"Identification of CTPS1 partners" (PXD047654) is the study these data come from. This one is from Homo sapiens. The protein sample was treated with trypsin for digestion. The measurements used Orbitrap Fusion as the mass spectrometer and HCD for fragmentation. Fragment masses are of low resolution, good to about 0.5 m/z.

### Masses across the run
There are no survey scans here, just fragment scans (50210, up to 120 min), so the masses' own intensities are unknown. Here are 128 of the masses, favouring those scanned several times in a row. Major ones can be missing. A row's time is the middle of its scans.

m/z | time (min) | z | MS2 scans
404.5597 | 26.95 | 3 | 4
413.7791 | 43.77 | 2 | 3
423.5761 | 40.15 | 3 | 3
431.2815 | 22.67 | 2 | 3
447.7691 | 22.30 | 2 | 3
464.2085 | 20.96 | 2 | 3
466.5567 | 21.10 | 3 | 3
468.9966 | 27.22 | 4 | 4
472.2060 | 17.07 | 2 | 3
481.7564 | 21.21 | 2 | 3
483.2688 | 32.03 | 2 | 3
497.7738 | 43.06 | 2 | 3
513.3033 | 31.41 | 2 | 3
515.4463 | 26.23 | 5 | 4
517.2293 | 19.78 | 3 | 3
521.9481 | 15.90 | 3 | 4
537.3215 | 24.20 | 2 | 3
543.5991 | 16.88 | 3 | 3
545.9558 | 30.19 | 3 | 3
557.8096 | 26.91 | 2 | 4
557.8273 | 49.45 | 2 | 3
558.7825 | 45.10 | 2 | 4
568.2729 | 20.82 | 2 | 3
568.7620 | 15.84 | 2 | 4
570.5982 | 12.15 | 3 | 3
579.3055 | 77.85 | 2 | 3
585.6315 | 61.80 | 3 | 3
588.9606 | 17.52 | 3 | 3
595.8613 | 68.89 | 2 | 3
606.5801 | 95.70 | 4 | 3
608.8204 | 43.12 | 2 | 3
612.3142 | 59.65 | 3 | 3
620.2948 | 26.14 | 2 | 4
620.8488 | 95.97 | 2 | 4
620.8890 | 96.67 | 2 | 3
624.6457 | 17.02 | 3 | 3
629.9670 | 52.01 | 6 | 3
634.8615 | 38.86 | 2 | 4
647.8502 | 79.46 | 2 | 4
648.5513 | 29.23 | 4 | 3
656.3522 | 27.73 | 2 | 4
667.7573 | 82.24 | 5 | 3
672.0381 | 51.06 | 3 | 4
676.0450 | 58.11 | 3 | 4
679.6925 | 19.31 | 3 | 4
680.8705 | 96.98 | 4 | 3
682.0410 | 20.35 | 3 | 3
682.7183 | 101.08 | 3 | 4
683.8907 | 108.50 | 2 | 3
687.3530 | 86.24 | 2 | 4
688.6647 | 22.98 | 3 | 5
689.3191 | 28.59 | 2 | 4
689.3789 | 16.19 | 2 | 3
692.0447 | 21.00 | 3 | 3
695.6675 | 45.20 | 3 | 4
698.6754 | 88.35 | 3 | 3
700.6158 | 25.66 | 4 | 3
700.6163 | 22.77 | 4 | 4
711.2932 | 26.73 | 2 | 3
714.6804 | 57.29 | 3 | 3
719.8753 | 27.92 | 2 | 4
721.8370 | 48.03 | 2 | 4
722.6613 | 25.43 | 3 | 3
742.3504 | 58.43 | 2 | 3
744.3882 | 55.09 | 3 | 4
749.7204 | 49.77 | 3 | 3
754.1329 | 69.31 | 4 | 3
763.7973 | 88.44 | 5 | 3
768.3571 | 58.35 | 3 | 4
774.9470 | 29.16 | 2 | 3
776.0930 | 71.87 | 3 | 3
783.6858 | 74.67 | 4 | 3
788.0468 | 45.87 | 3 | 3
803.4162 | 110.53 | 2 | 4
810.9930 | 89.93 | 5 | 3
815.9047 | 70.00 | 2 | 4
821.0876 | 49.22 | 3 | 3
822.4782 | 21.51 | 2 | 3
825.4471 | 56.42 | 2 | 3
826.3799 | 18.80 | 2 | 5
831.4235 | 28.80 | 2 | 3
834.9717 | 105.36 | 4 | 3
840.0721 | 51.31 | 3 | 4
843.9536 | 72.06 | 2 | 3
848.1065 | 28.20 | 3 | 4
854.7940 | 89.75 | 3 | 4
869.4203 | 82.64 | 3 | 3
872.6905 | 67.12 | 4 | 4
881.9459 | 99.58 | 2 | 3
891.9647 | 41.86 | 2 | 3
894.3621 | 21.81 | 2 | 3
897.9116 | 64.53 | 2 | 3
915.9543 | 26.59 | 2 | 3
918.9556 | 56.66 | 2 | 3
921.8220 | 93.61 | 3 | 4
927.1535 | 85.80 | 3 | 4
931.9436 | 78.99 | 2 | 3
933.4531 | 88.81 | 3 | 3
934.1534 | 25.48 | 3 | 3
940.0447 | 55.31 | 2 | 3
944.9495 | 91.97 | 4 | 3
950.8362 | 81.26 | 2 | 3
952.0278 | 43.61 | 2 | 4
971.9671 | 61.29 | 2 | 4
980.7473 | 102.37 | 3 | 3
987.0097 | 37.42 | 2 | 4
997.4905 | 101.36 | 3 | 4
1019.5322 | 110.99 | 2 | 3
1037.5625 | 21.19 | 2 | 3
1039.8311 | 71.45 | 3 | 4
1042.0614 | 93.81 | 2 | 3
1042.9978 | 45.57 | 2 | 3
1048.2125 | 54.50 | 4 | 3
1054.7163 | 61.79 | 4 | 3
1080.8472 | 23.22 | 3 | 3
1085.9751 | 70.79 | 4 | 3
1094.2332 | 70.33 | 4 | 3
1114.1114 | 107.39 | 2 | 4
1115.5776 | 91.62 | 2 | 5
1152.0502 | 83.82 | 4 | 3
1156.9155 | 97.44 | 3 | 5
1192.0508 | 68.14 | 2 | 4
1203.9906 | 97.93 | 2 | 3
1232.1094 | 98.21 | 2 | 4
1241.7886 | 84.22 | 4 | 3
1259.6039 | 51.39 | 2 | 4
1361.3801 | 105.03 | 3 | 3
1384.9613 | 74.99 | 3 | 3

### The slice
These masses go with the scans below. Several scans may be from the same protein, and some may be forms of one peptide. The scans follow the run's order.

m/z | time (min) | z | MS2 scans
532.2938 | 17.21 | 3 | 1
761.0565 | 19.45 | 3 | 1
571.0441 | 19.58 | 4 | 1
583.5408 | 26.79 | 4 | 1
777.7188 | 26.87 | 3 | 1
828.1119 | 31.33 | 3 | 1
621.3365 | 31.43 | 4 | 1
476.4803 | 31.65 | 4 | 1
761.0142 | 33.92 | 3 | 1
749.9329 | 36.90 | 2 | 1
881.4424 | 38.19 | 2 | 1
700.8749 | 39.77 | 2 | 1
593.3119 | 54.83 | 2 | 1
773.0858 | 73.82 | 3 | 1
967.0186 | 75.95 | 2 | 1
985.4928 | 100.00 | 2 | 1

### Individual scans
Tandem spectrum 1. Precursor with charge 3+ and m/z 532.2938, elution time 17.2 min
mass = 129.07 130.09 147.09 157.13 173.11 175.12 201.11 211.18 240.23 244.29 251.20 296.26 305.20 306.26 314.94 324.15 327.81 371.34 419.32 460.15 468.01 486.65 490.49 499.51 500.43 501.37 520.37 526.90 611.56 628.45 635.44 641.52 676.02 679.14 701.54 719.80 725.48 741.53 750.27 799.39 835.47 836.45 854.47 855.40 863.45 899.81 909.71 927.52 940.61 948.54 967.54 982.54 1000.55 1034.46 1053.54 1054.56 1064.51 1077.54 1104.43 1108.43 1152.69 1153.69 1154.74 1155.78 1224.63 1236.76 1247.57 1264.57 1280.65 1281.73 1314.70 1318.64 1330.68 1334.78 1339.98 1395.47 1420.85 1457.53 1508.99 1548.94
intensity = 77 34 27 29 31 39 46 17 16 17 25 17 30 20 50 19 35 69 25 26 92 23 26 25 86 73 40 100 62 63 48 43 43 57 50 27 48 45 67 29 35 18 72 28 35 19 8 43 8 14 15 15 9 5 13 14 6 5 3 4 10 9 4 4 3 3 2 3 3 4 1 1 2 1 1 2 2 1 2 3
Peptide matches:
1) RSESPPAELPSLRR (very high)
Fragment ions: 129.07 -> a1 | 157.13 -> y1-H2O | 175.12 -> y1 | 244.29 -> b2 | 314.94 -> y5++ or y8+++ | 327.81 -> b6++ | 371.34 -> y6++ | 460.15 -> b4 | 628.45 -> y5 | 719.80 -> y13++ | 725.48 -> b7 | 741.53 -> y6 | 854.47 -> b8 | 855.40 -> b8 iso1 | 967.54 -> b9 | 1064.51 -> b10 | 1236.76 -> a12 | 1264.57 -> b12 | 1420.85 -> b13

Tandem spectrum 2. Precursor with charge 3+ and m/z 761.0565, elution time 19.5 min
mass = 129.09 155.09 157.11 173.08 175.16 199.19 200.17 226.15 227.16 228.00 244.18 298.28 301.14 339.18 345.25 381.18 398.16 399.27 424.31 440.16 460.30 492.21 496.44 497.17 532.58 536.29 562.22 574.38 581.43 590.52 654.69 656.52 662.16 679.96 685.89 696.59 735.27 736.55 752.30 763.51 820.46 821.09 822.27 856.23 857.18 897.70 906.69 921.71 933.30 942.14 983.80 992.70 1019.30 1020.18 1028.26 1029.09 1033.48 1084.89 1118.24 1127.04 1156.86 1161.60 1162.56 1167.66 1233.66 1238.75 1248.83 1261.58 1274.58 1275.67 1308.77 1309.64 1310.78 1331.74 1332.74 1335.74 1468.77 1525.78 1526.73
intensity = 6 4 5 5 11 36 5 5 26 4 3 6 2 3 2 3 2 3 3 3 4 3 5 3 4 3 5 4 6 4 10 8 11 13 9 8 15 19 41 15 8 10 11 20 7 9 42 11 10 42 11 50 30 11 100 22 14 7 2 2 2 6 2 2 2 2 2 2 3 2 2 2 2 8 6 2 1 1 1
Peptide matches:
1) LLATATANGHGLKGNDESAGLDR (very high)
Fragment ions: 157.11 -> y1-H2O | 175.16 -> y1 | 199.19 -> a2 | 227.16 -> b2 | 298.28 -> b3 | 381.18 -> b4-H2O | 399.27 -> b4 | 460.30 -> y4 | 581.43 -> y11++ | 662.16 -> y20+++ | 685.89 -> y21+++ | 735.27 -> y14++ | 763.51 -> y15++ | 820.46 -> y16++ | 856.23 -> y17++ | 897.70 -> y18-H2O++ | 906.69 -> y18++ | 942.14 -> y19++ | 983.80 -> y20-H2O++ or y20-NH3++ | 992.70 -> y20++ | 1019.30 -> y21-H2O++ | 1028.26 -> y21++ | 1033.48 -> y10 | 1084.89 -> y22++ | 1161.60 -> y11 | 1162.56 -> y11 iso1 | 1248.83 -> b13 | 1274.58 -> y12 | 1275.67 -> y12 iso1 | 1331.74 -> y13 | 1332.74 -> y13 iso1 | 1468.77 -> y14 | 1525.78 -> y15 | 1526.73 -> y15 iso1

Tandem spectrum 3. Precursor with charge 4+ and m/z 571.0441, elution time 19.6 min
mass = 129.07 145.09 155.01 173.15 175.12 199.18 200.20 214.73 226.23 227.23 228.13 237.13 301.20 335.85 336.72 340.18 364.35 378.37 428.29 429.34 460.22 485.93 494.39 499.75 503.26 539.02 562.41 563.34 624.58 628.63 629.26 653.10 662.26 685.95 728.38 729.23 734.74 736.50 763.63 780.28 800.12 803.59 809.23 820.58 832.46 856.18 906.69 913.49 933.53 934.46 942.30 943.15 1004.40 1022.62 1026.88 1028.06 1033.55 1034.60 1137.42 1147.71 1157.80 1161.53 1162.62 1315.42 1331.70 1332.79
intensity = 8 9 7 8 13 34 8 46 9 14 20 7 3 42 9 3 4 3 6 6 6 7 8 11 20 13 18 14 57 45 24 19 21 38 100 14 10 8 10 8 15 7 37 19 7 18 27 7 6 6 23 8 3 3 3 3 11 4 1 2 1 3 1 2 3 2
The same neutral mass as scan 2, at another charge and at about the same time. Recurring here: that scan's y15++, y16++, y17++, y18++, y19++, y20+++, y21++ and y21+++.
Peptide matches:
1) LLATATANGHGLKGNDESAGLDR (very high)
Fragment ions: 175.12 -> y1 | 199.18 -> a2 | 227.23 -> b2 | 460.22 -> y4 | 624.58 -> b13++ or b7-H2O | 628.63 -> y19+++ | 662.26 -> y20+++ | 685.95 -> y21+++ | 728.38 -> a8 | 734.74 -> y14++ | 763.63 -> y15++ | 820.58 -> y16++ | 832.46 -> b17++ | 856.18 -> y17++ | 906.69 -> y18++ | 942.30 -> y19++ | 1028.06 -> y21++ | 1033.55 -> y10 | 1034.60 -> y10 iso1 | 1161.53 -> y11 | 1162.62 -> y11 iso1 | 1331.70 -> y13 | 1332.79 -> y13 iso1

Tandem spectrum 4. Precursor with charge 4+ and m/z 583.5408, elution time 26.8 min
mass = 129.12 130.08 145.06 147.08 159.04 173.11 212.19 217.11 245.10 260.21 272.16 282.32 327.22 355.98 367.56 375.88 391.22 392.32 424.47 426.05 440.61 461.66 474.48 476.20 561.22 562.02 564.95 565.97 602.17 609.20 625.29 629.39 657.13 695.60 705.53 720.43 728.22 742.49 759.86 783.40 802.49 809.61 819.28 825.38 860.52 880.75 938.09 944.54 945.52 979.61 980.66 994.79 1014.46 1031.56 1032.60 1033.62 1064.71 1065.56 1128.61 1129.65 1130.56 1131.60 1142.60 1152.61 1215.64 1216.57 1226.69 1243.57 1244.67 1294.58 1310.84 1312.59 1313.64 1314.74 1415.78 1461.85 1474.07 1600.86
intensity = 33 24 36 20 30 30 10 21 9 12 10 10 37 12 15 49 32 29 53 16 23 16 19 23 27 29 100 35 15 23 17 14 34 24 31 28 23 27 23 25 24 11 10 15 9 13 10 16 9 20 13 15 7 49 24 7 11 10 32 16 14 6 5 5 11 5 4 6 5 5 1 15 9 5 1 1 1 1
Peptide matches:
1) ATGNDLRPPPPSPSSDLTHPM[Oxidation]K (very high)
Fragment ions: 129.12 -> y1-H2O | 145.06 -> a2 | 147.08 -> y1 | 173.11 -> b2 | 212.19 -> b3-H2O | 327.22 -> b4-NH3 | 391.22 -> y3 | 564.95 -> y10++ | 625.29 -> y17+++ | 629.39 -> y5 | 657.13 -> y12++ | 705.53 -> y13++ | 720.43 -> y20+++ | 742.49 -> y6 | 802.49 -> y15++ | 825.38 -> b8 | 880.75 -> y16++ | 944.54 -> y8 | 945.52 -> y8 iso1 | 994.79 -> y18++ | 1014.46 -> y9-NH3 | 1031.56 -> y9 | 1032.60 -> y9 iso1 | 1128.61 -> y10 | 1129.65 -> y10 iso1 | 1215.64 -> y11 | 1216.57 -> y11 iso1 | 1294.58 -> y12-H2O | 1312.59 -> y12 | 1313.64 -> y12 iso1

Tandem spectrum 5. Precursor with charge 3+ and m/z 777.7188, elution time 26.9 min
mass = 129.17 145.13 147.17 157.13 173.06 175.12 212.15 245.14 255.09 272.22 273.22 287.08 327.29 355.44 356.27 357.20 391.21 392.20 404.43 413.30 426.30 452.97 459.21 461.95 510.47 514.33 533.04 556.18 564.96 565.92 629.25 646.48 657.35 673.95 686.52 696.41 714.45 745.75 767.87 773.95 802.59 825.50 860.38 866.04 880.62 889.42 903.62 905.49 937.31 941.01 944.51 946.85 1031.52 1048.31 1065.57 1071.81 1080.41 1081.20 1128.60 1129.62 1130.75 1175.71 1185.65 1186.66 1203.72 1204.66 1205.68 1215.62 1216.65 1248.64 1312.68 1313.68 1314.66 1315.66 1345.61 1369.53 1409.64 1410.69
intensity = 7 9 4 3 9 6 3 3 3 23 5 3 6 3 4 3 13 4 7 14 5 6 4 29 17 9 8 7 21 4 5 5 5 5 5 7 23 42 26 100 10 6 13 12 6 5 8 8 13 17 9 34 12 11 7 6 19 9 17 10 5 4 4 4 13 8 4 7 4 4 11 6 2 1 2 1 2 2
Same neutral mass as scan 4, at another charge and at about the same time. Recurring here: that scan's y8, y9, y10, y10++, y11, y12, y15++ and y16++.
Peptide matches:
1) ATGNDLRPPPPSPSSDLTHPM[Oxidation]K (very high)
Fragment ions: 129.17 -> y1-H2O | 145.13 -> a2 | 147.17 -> y1 | 173.06 -> b2 | 212.15 -> b3-H2O | 391.21 -> y3 | 392.20 -> y3 iso1 | 413.30 -> b8++ | 459.21 -> b5 | 461.95 -> b9++ | 510.47 -> b10++ | 564.96 -> y10++ | 629.25 -> y5 | 802.59 -> y15++ | 825.50 -> b8 | 880.62 -> y16++ | 905.49 -> b9-NH3 | 937.31 -> y17++ | 944.51 -> y8 | 1031.52 -> y9 | 1080.41 -> y20++ | 1128.60 -> y10 | 1129.62 -> y10 iso1 | 1185.65 -> b12-H2O | 1203.72 -> b12 | 1204.66 -> b12 iso1 | 1215.62 -> y11 | 1216.65 -> y11 iso1 | 1312.68 -> y12 | 1313.68 -> y12 iso1 | 1409.64 -> y13 | 1410.69 -> y13 iso1

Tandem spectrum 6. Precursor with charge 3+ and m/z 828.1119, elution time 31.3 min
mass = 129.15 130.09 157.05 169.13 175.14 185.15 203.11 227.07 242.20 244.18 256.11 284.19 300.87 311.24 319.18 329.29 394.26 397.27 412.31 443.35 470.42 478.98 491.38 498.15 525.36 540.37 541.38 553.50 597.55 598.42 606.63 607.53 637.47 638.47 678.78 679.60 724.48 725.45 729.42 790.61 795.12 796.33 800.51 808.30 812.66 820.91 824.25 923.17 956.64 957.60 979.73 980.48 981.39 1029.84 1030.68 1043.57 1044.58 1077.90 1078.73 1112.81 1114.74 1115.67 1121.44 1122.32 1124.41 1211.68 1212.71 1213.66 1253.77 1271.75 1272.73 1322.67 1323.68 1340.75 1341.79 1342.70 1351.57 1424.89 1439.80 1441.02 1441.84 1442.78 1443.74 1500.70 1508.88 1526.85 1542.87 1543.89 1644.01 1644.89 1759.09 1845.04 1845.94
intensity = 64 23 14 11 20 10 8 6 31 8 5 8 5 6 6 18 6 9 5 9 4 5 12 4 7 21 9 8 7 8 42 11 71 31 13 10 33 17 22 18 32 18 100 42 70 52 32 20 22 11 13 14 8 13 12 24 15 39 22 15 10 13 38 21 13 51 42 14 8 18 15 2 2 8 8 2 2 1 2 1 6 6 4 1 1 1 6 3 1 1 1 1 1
Peptide matches:
1) LKSPVLSNTTTEPASTMSPPPAKK (very high)
Fragment ions: 129.15 -> y1-H2O | 242.20 -> b2 | 311.24 -> b3-H2O | 319.18 -> y6++ | 329.29 -> b3 | 443.35 -> y4 | 478.98 -> y9++ | 525.36 -> b5 | 540.37 -> y5 | 541.38 -> y5 iso1 | 597.55 -> y12-H2O++ | 606.63 -> y12++ | 637.47 -> y6 | 724.48 -> y7 | 790.61 -> y23+++ | 923.17 -> y18++ | 956.64 -> y9 | 957.60 -> y9 iso1 | 979.73 -> y19++ | 1043.57 -> y10 | 1044.58 -> y10 iso1 | 1077.90 -> y21++ | 1114.74 -> y11 or a11 | 1121.44 -> y22++ | 1211.68 -> y12 | 1212.71 -> y12 iso1 | 1253.77 -> b12-H2O | 1271.75 -> b12 | 1272.73 -> b12 iso1 | 1322.67 -> y13-H2O | 1323.68 -> y13-H2O iso1 | 1340.75 -> y13 | 1341.79 -> y13 iso1 | 1439.80 -> b14 | 1441.84 -> y14 | 1442.78 -> y14 iso1 | 1508.88 -> b15-H2O | 1526.85 -> b15 | 1542.87 -> y15 | 1543.89 -> y15 iso1 | 1644.01 -> y16 | 1644.89 -> y16 iso1 | 1845.04 -> y18 | 1845.94 -> b18

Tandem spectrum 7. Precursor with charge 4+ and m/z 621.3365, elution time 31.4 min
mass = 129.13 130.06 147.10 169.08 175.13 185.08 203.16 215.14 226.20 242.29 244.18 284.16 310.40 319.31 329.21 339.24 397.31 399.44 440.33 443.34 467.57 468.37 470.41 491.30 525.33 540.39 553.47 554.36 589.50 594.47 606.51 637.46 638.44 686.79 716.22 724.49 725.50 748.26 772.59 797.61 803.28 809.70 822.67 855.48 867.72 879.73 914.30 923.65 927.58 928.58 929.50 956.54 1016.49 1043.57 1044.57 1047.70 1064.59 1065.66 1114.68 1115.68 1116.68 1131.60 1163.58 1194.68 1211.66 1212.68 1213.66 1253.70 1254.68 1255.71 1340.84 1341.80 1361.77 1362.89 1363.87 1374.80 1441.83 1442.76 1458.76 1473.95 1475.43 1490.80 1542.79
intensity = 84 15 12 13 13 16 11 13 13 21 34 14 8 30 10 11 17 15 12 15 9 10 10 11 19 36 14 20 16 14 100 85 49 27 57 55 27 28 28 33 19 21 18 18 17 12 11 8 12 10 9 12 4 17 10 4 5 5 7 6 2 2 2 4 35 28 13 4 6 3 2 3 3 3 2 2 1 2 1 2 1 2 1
Same neutral mass as scan 6, at another charge and at about the same time. The peaks in common include scan 6's y7, y9, y10, y12, y12++, y13, y14 and y15.
Peptide matches:
1) LKSPVLSNTTTEPASTMSPPPAKK (very high)
Fragment ions: 129.13 -> y1-H2O | 147.10 -> y1 | 242.29 -> b2 | 319.31 -> y6++ | 329.21 -> b3 | 443.34 -> y4 | 525.33 -> b5 | 540.39 -> y5 | 606.51 -> y12++ | 637.46 -> y6 | 724.49 -> y7 | 822.67 -> y16++ | 855.48 -> y8 | 879.73 -> y17++ or b17++ | 956.54 -> y9 | 1043.57 -> y10 | 1044.57 -> y10 iso1 | 1194.68 -> y12-NH3 | 1211.66 -> y12 | 1212.68 -> y12 iso1 | 1253.70 -> b12-H2O | 1254.68 -> b12-NH3 | 1255.71 -> b12-NH3 iso1 | 1340.84 -> y13 | 1441.83 -> y14 | 1542.79 -> y15

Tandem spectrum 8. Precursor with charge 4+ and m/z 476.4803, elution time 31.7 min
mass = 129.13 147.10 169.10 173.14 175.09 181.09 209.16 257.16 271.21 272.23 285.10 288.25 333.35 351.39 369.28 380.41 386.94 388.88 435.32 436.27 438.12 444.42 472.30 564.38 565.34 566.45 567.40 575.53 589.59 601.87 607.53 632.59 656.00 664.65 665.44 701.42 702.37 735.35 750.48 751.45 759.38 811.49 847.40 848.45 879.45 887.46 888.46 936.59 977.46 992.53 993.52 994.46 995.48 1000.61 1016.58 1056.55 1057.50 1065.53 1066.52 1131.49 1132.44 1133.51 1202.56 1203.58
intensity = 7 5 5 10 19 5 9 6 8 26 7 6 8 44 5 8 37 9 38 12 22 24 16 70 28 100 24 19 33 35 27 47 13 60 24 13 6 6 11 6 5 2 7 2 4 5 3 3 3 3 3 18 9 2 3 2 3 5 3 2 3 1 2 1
Peptide matches:
1) HFRFGNQEDAHEFLR (very high)
Fragment ions: 175.09 -> y1 | 257.16 -> a2 | 271.21 -> y2-NH3 | 285.10 -> b2 | 288.25 -> y2 | 351.39 -> y5++ | 380.41 -> b6++ | 386.94 -> y6++ | 435.32 -> y3 | 436.27 -> y3 iso1 | 444.42 -> y7++ or b7++ | 472.30 -> p-H2O++++ | 564.38 -> y4 | 565.34 -> y4 iso1 | 566.45 -> b9++ | 589.59 -> y14+++ | 601.87 -> b10++ | 701.42 -> y5 | 702.37 -> y5 iso1 | 759.38 -> b6 | 1131.49 -> b9 | 1202.56 -> b10 | 1203.58 -> b10 iso1

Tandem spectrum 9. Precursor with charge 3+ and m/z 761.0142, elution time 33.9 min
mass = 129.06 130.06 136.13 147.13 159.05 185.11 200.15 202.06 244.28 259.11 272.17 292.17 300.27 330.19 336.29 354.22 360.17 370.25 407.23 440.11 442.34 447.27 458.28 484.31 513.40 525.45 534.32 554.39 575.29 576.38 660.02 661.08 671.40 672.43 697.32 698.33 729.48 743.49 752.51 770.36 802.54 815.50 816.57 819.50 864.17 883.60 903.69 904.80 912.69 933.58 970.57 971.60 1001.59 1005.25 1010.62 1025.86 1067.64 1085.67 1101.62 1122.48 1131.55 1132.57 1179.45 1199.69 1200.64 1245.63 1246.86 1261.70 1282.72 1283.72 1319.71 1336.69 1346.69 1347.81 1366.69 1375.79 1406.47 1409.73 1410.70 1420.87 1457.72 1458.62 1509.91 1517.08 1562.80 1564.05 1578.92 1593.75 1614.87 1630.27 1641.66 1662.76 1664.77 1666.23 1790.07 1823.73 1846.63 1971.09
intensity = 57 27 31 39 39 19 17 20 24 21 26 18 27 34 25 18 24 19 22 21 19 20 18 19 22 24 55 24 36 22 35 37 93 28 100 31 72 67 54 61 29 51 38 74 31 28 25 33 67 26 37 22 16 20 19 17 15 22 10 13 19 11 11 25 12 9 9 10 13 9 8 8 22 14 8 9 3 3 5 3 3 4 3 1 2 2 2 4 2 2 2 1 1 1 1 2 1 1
Peptide matches:
1) ASNGQWYQM[Oxidation]NDSLVHSSNVK (very high)
Fragment ions: 129.06 -> y1-H2O | 136.13 -> immonium Y | 147.13 -> y1 | 330.19 -> b4 | 336.29 -> y6++ | 360.17 -> y3 | 442.34 -> y8++ | 447.27 -> y4 | 458.28 -> b5 | 534.32 -> y5 | 671.40 -> y6 | 672.43 -> y6 iso1 | 770.36 -> y7 | 819.50 -> y14++ | 883.60 -> y8 | 903.69 -> y15-H2O++ | 912.69 -> y15++ | 970.57 -> y9 | 971.60 -> y9 iso1 | 1005.25 -> y17++ | 1085.67 -> y10 | 1179.45 -> b10-NH3 | 1199.69 -> y11 | 1200.64 -> y11 iso1 | 1346.69 -> y12 | 1347.81 -> y12 iso1 | 1457.72 -> y13-NH3 | 1593.75 -> b14-NH3

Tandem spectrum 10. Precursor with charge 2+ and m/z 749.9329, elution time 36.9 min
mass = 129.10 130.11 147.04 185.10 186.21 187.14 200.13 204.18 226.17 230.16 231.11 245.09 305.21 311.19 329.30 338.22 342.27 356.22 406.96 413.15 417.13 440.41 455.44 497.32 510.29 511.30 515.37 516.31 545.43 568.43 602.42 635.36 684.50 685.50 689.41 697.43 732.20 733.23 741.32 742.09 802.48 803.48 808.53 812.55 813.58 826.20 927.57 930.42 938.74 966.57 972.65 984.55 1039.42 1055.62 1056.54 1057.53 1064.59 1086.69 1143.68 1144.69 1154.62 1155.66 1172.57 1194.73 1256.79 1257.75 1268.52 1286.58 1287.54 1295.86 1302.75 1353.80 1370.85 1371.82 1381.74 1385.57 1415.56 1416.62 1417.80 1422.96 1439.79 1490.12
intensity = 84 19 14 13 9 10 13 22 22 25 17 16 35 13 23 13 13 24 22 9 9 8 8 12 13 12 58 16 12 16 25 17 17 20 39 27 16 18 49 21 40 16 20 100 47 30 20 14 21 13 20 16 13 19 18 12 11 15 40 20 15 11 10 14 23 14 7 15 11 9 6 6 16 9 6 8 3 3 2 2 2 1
Peptide matches:
1) KNIGNGIISSPLTGK (very high)
Fragment ions: 129.10 -> y1-H2O | 147.04 -> y1 | 187.14 -> y2-NH3 | 204.18 -> y2 | 226.17 -> b2-NH3 | 305.21 -> y3 | 338.22 -> b3-H2O | 356.22 -> b3 | 413.15 -> b4 | 440.41 -> b9-H2O++ | 497.32 -> y5-H2O | 510.29 -> b5-NH3 | 515.37 -> y5 | 516.31 -> y5 iso1 | 602.42 -> y6 | 689.41 -> y7 | 697.43 -> b7 | 741.32 -> p-H2O++ | 802.48 -> y8 | 803.48 -> y8 iso1 | 966.57 -> b10-H2O | 972.65 -> y10 | 984.55 -> b10 | 1064.59 -> b11-NH3 | 1086.69 -> y11 | 1143.68 -> y12 | 1144.69 -> y12 iso1 | 1194.73 -> b12 | 1256.79 -> y13 | 1257.75 -> y13 iso1 | 1295.86 -> b13 | 1353.80 -> y14-NH3 | 1370.85 -> y14 | 1371.82 -> y14 iso1

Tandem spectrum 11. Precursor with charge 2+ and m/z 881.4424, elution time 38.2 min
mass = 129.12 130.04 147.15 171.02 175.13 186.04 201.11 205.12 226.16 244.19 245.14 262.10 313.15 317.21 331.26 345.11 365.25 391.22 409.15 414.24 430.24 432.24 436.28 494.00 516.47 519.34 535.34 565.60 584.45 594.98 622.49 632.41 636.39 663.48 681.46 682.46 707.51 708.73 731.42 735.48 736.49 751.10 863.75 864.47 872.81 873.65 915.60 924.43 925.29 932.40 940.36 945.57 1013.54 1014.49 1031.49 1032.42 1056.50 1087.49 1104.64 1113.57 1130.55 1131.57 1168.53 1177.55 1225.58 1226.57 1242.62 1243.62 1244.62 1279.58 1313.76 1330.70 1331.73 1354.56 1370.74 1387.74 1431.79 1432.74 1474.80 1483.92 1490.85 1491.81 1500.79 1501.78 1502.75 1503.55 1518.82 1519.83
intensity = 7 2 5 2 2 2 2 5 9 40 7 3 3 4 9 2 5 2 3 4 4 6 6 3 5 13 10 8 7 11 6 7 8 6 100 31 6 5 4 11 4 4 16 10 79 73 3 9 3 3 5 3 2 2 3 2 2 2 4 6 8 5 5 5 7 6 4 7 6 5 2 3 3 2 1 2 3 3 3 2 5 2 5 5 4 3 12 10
Peptide matches:
1) QGSWDSRDVVLSTSPK (very high)
Fragment ions: 129.12 -> y1-H2O | 147.15 -> y1 | 186.04 -> b2 | 226.16 -> y2-H2O | 244.19 -> y2 | 313.15 -> y3-H2O | 331.26 -> y3 | 414.24 -> y4-H2O | 432.24 -> y4 | 519.34 -> y5 | 594.98 -> y11++ | 632.41 -> y6 | 731.42 -> y7 | 872.81 -> p-H2O++ | 932.40 -> b8 | 945.57 -> y9 | 1013.54 -> b9-H2O | 1031.49 -> b9 | 1032.42 -> b9 iso1 | 1113.57 -> b10-NH3 | 1130.55 -> b10 | 1131.57 -> b10 iso1 | 1225.58 -> b11-H2O | 1243.62 -> b11 | 1244.62 -> b11 iso1 | 1330.70 -> b12 | 1331.73 -> b12 iso1 | 1431.79 -> b13 | 1432.74 -> b13 iso1 | 1500.79 -> b14-H2O | 1501.78 -> b14-NH3 | 1502.75 -> b14-NH3 iso1 | 1518.82 -> b14 | 1519.83 -> b14 iso1

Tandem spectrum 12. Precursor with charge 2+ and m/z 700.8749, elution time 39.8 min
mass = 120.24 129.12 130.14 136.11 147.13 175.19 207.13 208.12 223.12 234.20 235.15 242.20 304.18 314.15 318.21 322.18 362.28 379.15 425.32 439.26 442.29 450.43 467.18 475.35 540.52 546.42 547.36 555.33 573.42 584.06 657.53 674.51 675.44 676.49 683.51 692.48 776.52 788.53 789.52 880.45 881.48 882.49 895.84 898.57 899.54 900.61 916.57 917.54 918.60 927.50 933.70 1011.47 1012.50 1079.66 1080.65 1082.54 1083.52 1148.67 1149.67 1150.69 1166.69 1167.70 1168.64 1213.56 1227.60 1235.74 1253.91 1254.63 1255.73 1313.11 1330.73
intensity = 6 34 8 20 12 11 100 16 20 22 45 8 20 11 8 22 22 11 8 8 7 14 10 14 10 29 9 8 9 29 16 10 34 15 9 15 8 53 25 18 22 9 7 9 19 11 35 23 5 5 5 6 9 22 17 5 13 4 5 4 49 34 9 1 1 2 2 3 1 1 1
Peptide matches:
1) SFSYQLEALKSK (very high)
Fragment ions: 120.24 -> immonium F | 129.12 -> y1-H2O | 136.11 -> immonium Y | 147.13 -> y1 | 207.13 -> a2 | 234.20 -> y2 | 235.15 -> b2 | 304.18 -> b3-H2O | 322.18 -> b3 | 362.28 -> y3 | 467.18 -> b4-H2O | 475.35 -> y4 | 540.52 -> y9++ | 546.42 -> y5 | 547.36 -> y5 iso1 | 584.06 -> y10++ | 657.53 -> y11++ or y6-H2O | 675.44 -> y6 | 676.49 -> y6 iso1 | 788.53 -> y7 | 789.52 -> y7 iso1 | 898.57 -> y8-H2O | 899.54 -> y8-NH3 | 900.61 -> y8-NH3 iso1 | 916.57 -> y8 | 917.54 -> y8 iso1 | 1011.47 -> a9 | 1079.66 -> y9 | 1080.65 -> y9 iso1 | 1148.67 -> y10-H2O | 1166.69 -> y10 | 1254.63 -> b11 | 1255.73 -> b11 iso1

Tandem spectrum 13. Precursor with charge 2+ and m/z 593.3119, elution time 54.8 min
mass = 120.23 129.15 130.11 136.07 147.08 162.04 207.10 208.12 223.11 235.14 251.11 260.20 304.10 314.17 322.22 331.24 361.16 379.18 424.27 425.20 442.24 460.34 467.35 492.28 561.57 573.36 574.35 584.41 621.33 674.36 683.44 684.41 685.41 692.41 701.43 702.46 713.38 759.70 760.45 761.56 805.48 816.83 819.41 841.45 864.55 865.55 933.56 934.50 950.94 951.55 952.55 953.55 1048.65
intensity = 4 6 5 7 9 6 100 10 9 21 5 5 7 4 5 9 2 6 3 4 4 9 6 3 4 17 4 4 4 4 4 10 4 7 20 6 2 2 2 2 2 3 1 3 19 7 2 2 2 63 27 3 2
Compared with scan 12, this peptide measures about 215.13 Da lighter. The peaks in common include scan 12's b2, b3 and y1. Shifted by that mass: that scan's y4 to 260.20 (y2 here), y5 to 331.24 (y3 here), y6 to 460.34 (y4 here), y7 to 573.36 (y5 here), y8 to 701.43 (y6 here).
Peptide matches:
1) SFSYQLEALK (very high)
Fragment ions: 120.23 -> immonium F | 129.15 -> y1-H2O | 136.07 -> immonium Y | 147.08 -> y1 | 207.10 -> a2 | 235.14 -> b2 | 260.20 -> y2 | 304.10 -> b3-H2O | 314.17 -> y3-NH3 | 322.22 -> b3 | 331.24 -> y3 | 442.24 -> y4-H2O | 460.34 -> y4 | 573.36 -> y5 | 574.35 -> y5 iso1 | 584.41 -> p-H2O++ | 683.44 -> y6-H2O | 684.41 -> y6-NH3 | 685.41 -> y6-NH3 iso1 | 701.43 -> y6 | 702.46 -> y6 iso1 | 864.55 -> y7 | 865.55 -> y7 iso1 | 933.56 -> y8-H2O | 934.50 -> y8-NH3 | 951.55 -> y8 | 952.55 -> y8 iso1

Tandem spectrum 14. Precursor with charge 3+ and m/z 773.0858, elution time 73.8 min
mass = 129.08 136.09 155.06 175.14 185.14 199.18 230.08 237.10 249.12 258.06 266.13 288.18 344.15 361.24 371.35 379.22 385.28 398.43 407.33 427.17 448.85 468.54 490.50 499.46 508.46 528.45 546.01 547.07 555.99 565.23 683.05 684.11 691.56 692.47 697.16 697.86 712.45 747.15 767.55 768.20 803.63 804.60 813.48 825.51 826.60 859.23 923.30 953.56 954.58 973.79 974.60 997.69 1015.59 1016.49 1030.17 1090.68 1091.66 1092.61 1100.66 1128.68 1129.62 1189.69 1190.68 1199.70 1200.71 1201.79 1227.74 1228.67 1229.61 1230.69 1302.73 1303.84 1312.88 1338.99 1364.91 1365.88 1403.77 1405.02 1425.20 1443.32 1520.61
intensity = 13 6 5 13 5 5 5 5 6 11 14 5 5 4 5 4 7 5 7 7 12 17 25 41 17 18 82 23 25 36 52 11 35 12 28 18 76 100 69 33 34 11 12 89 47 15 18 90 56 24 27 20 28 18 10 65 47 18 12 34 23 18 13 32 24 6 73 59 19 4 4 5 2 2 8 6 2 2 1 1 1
Peptide matches:
1) LDRQTQATTLVHQIFGGYLR (very high)
Fragment ions: 136.09 -> immonium Y | 175.14 -> y1 | 288.18 -> y2 | 385.28 -> b3 | 407.33 -> b7++ | 508.46 -> b9++ or y4 | 546.01 -> y9++ | 555.99 -> b10-H2O++ | 565.23 -> y5 or b10++ | 683.05 -> b12++ | 697.16 -> y18+++ | 712.45 -> y6 | 747.15 -> b13++ | 803.63 -> b14++ | 813.48 -> b7 | 825.51 -> y7 | 826.60 -> y7 iso1 | 953.56 -> y8 | 954.58 -> y8 iso1 | 1015.59 -> b9 or b18++ | 1090.68 -> y9 | 1091.66 -> y9 iso1 | 1128.68 -> b10 | 1129.62 -> b10 iso1 | 1189.69 -> y10 | 1190.68 -> y10 iso1 | 1227.74 -> b11 | 1228.67 -> b11 iso1 | 1302.73 -> y11 | 1303.84 -> y11 iso1 | 1364.91 -> b12 | 1365.88 -> b12 iso1 | 1403.77 -> y12

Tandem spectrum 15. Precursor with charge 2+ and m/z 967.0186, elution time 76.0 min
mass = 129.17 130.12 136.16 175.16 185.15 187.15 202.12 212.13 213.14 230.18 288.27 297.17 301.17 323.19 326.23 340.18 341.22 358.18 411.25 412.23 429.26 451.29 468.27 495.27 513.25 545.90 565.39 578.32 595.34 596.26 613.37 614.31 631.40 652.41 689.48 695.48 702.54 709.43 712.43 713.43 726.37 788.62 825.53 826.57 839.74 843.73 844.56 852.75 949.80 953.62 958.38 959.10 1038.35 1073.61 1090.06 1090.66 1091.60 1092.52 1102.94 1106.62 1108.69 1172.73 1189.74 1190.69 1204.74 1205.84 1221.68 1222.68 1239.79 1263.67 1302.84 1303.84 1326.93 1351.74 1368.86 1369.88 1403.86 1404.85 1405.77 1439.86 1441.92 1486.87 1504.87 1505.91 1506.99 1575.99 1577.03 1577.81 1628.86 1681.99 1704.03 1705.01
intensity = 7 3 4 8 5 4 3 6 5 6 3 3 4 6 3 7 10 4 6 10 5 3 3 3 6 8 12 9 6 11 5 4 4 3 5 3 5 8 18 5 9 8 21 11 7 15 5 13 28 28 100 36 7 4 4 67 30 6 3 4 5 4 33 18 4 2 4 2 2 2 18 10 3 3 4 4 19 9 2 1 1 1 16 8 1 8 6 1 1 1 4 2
Against scan 14, this peptide measures about 384.21 Da lighter. The peaks in common include that scan's y2, y6, y7, y8, y9, y10, y11 and y12. Shifted by that mass: that scan's b7 to 429.26 (b4 here).
Peptide matches:
1) QTQATTLVHQIFGGYLR (very high)
Fragment ions: 136.16 -> immonium Y | 175.16 -> y1 | 202.12 -> a2 | 212.13 -> b2-H2O | 230.18 -> b2 | 288.27 -> y2 | 340.18 -> b3-H2O | 341.22 -> b3-NH3 | 358.18 -> b3 | 411.25 -> b4-H2O | 412.23 -> b4-NH3 | 429.26 -> b4 | 451.29 -> y3 | 513.25 -> b5-NH3 | 565.39 -> y5 | 613.37 -> b6-H2O | 631.40 -> b6 | 695.48 -> y6-NH3 | 702.54 -> y12++ | 712.43 -> y6 | 713.43 -> y6 iso1 | 726.37 -> b7-H2O | 788.62 -> y14++ | 825.53 -> y7 | 826.57 -> y7 iso1 | 843.73 -> y15-H2O++ or b8 | 852.75 -> y15++ | 953.62 -> y8 | 958.38 -> p-H2O++ | 1073.61 -> y9-NH3 | 1090.66 -> y9 | 1091.60 -> y9 iso1 | 1108.69 -> b10 | 1172.73 -> y10-NH3 | 1189.74 -> y10 | 1190.69 -> y10 iso1 | 1204.74 -> b11-NH3 | 1205.84 -> b11-NH3 iso1 | 1221.68 -> b11 | 1222.68 -> b11 iso1 | 1302.84 -> y11 | 1303.84 -> y11 iso1 | 1351.74 -> b12-NH3 | 1368.86 -> b12 | 1369.88 -> b12 iso1 | 1403.86 -> y12 | 1404.85 -> y12 iso1 | 1486.87 -> y13-H2O | 1504.87 -> y13 | 1505.91 -> y13 iso1 | 1575.99 -> y14 | 1577.03 -> y14 iso1 | 1628.86 -> b15-NH3 | 1704.03 -> y15 | 1705.01 -> y15 iso1

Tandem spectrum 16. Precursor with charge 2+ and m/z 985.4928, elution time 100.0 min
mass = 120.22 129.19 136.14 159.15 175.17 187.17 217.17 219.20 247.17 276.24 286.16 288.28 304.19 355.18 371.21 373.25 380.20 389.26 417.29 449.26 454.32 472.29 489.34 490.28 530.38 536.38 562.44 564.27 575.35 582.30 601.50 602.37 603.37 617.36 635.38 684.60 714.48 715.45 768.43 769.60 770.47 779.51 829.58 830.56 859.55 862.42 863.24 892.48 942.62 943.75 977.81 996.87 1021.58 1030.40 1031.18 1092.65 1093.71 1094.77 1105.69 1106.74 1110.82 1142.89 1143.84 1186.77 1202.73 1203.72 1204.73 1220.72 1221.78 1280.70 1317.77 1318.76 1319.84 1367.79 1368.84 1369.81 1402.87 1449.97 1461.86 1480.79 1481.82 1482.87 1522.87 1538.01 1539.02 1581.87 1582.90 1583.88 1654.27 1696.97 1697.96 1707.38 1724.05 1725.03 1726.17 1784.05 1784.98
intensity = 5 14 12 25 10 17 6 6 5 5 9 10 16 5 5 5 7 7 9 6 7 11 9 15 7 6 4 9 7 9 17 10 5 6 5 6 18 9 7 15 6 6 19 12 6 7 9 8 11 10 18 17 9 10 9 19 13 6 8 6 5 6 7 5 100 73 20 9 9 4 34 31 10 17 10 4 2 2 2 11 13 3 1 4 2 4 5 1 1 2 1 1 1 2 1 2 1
Peptide matches: no confident match

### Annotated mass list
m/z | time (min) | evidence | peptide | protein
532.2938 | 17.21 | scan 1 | RSESPPAELPSLRR | TRIP12
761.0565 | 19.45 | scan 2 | LLATATANGHGLKGNDESAGLDR | USP36
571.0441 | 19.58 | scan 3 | LLATATANGHGLKGNDESAGLDR | USP36
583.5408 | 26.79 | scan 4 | ATGNDLRPPPPSPSSDLTHPM[Oxidation]K | USP36
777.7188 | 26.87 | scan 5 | ATGNDLRPPPPSPSSDLTHPM[Oxidation]K | USP36
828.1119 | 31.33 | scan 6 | LKSPVLSNTTTEPASTMSPPPAKK | USP36
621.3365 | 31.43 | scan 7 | LKSPVLSNTTTEPASTMSPPPAKK | USP36
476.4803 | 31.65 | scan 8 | HFRFGNQEDAHEFLR | USP36
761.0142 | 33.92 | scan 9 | ASNGQWYQM[Oxidation]NDSLVHSSNVK | USP36
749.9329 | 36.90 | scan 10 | KNIGNGIISSPLTGK | USP36
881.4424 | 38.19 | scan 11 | QGSWDSRDVVLSTSPK | USP36
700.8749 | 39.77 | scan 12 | SFSYQLEALKSK | USP36
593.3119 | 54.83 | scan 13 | SFSYQLEALK | USP36
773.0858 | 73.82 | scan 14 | LDRQTQATTLVHQIFGGYLR | USP36
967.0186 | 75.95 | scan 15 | QTQATTLVHQIFGGYLR | USP36
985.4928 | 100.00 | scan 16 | no label | -

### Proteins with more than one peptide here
- Scans 2, 3, 4, 5, 6, 7, 8, 9, 10, 11, 12, 13, 14 and 15: 11 peptides of Ubiquitin carboxyl-terminal hydrolase 36 (USP36, Q9P275). These scans cover residues 48-59, 200-214, 231-250, 389-408, 455-469, 569-607, 665-688 and 702-723 of its 1123 residues.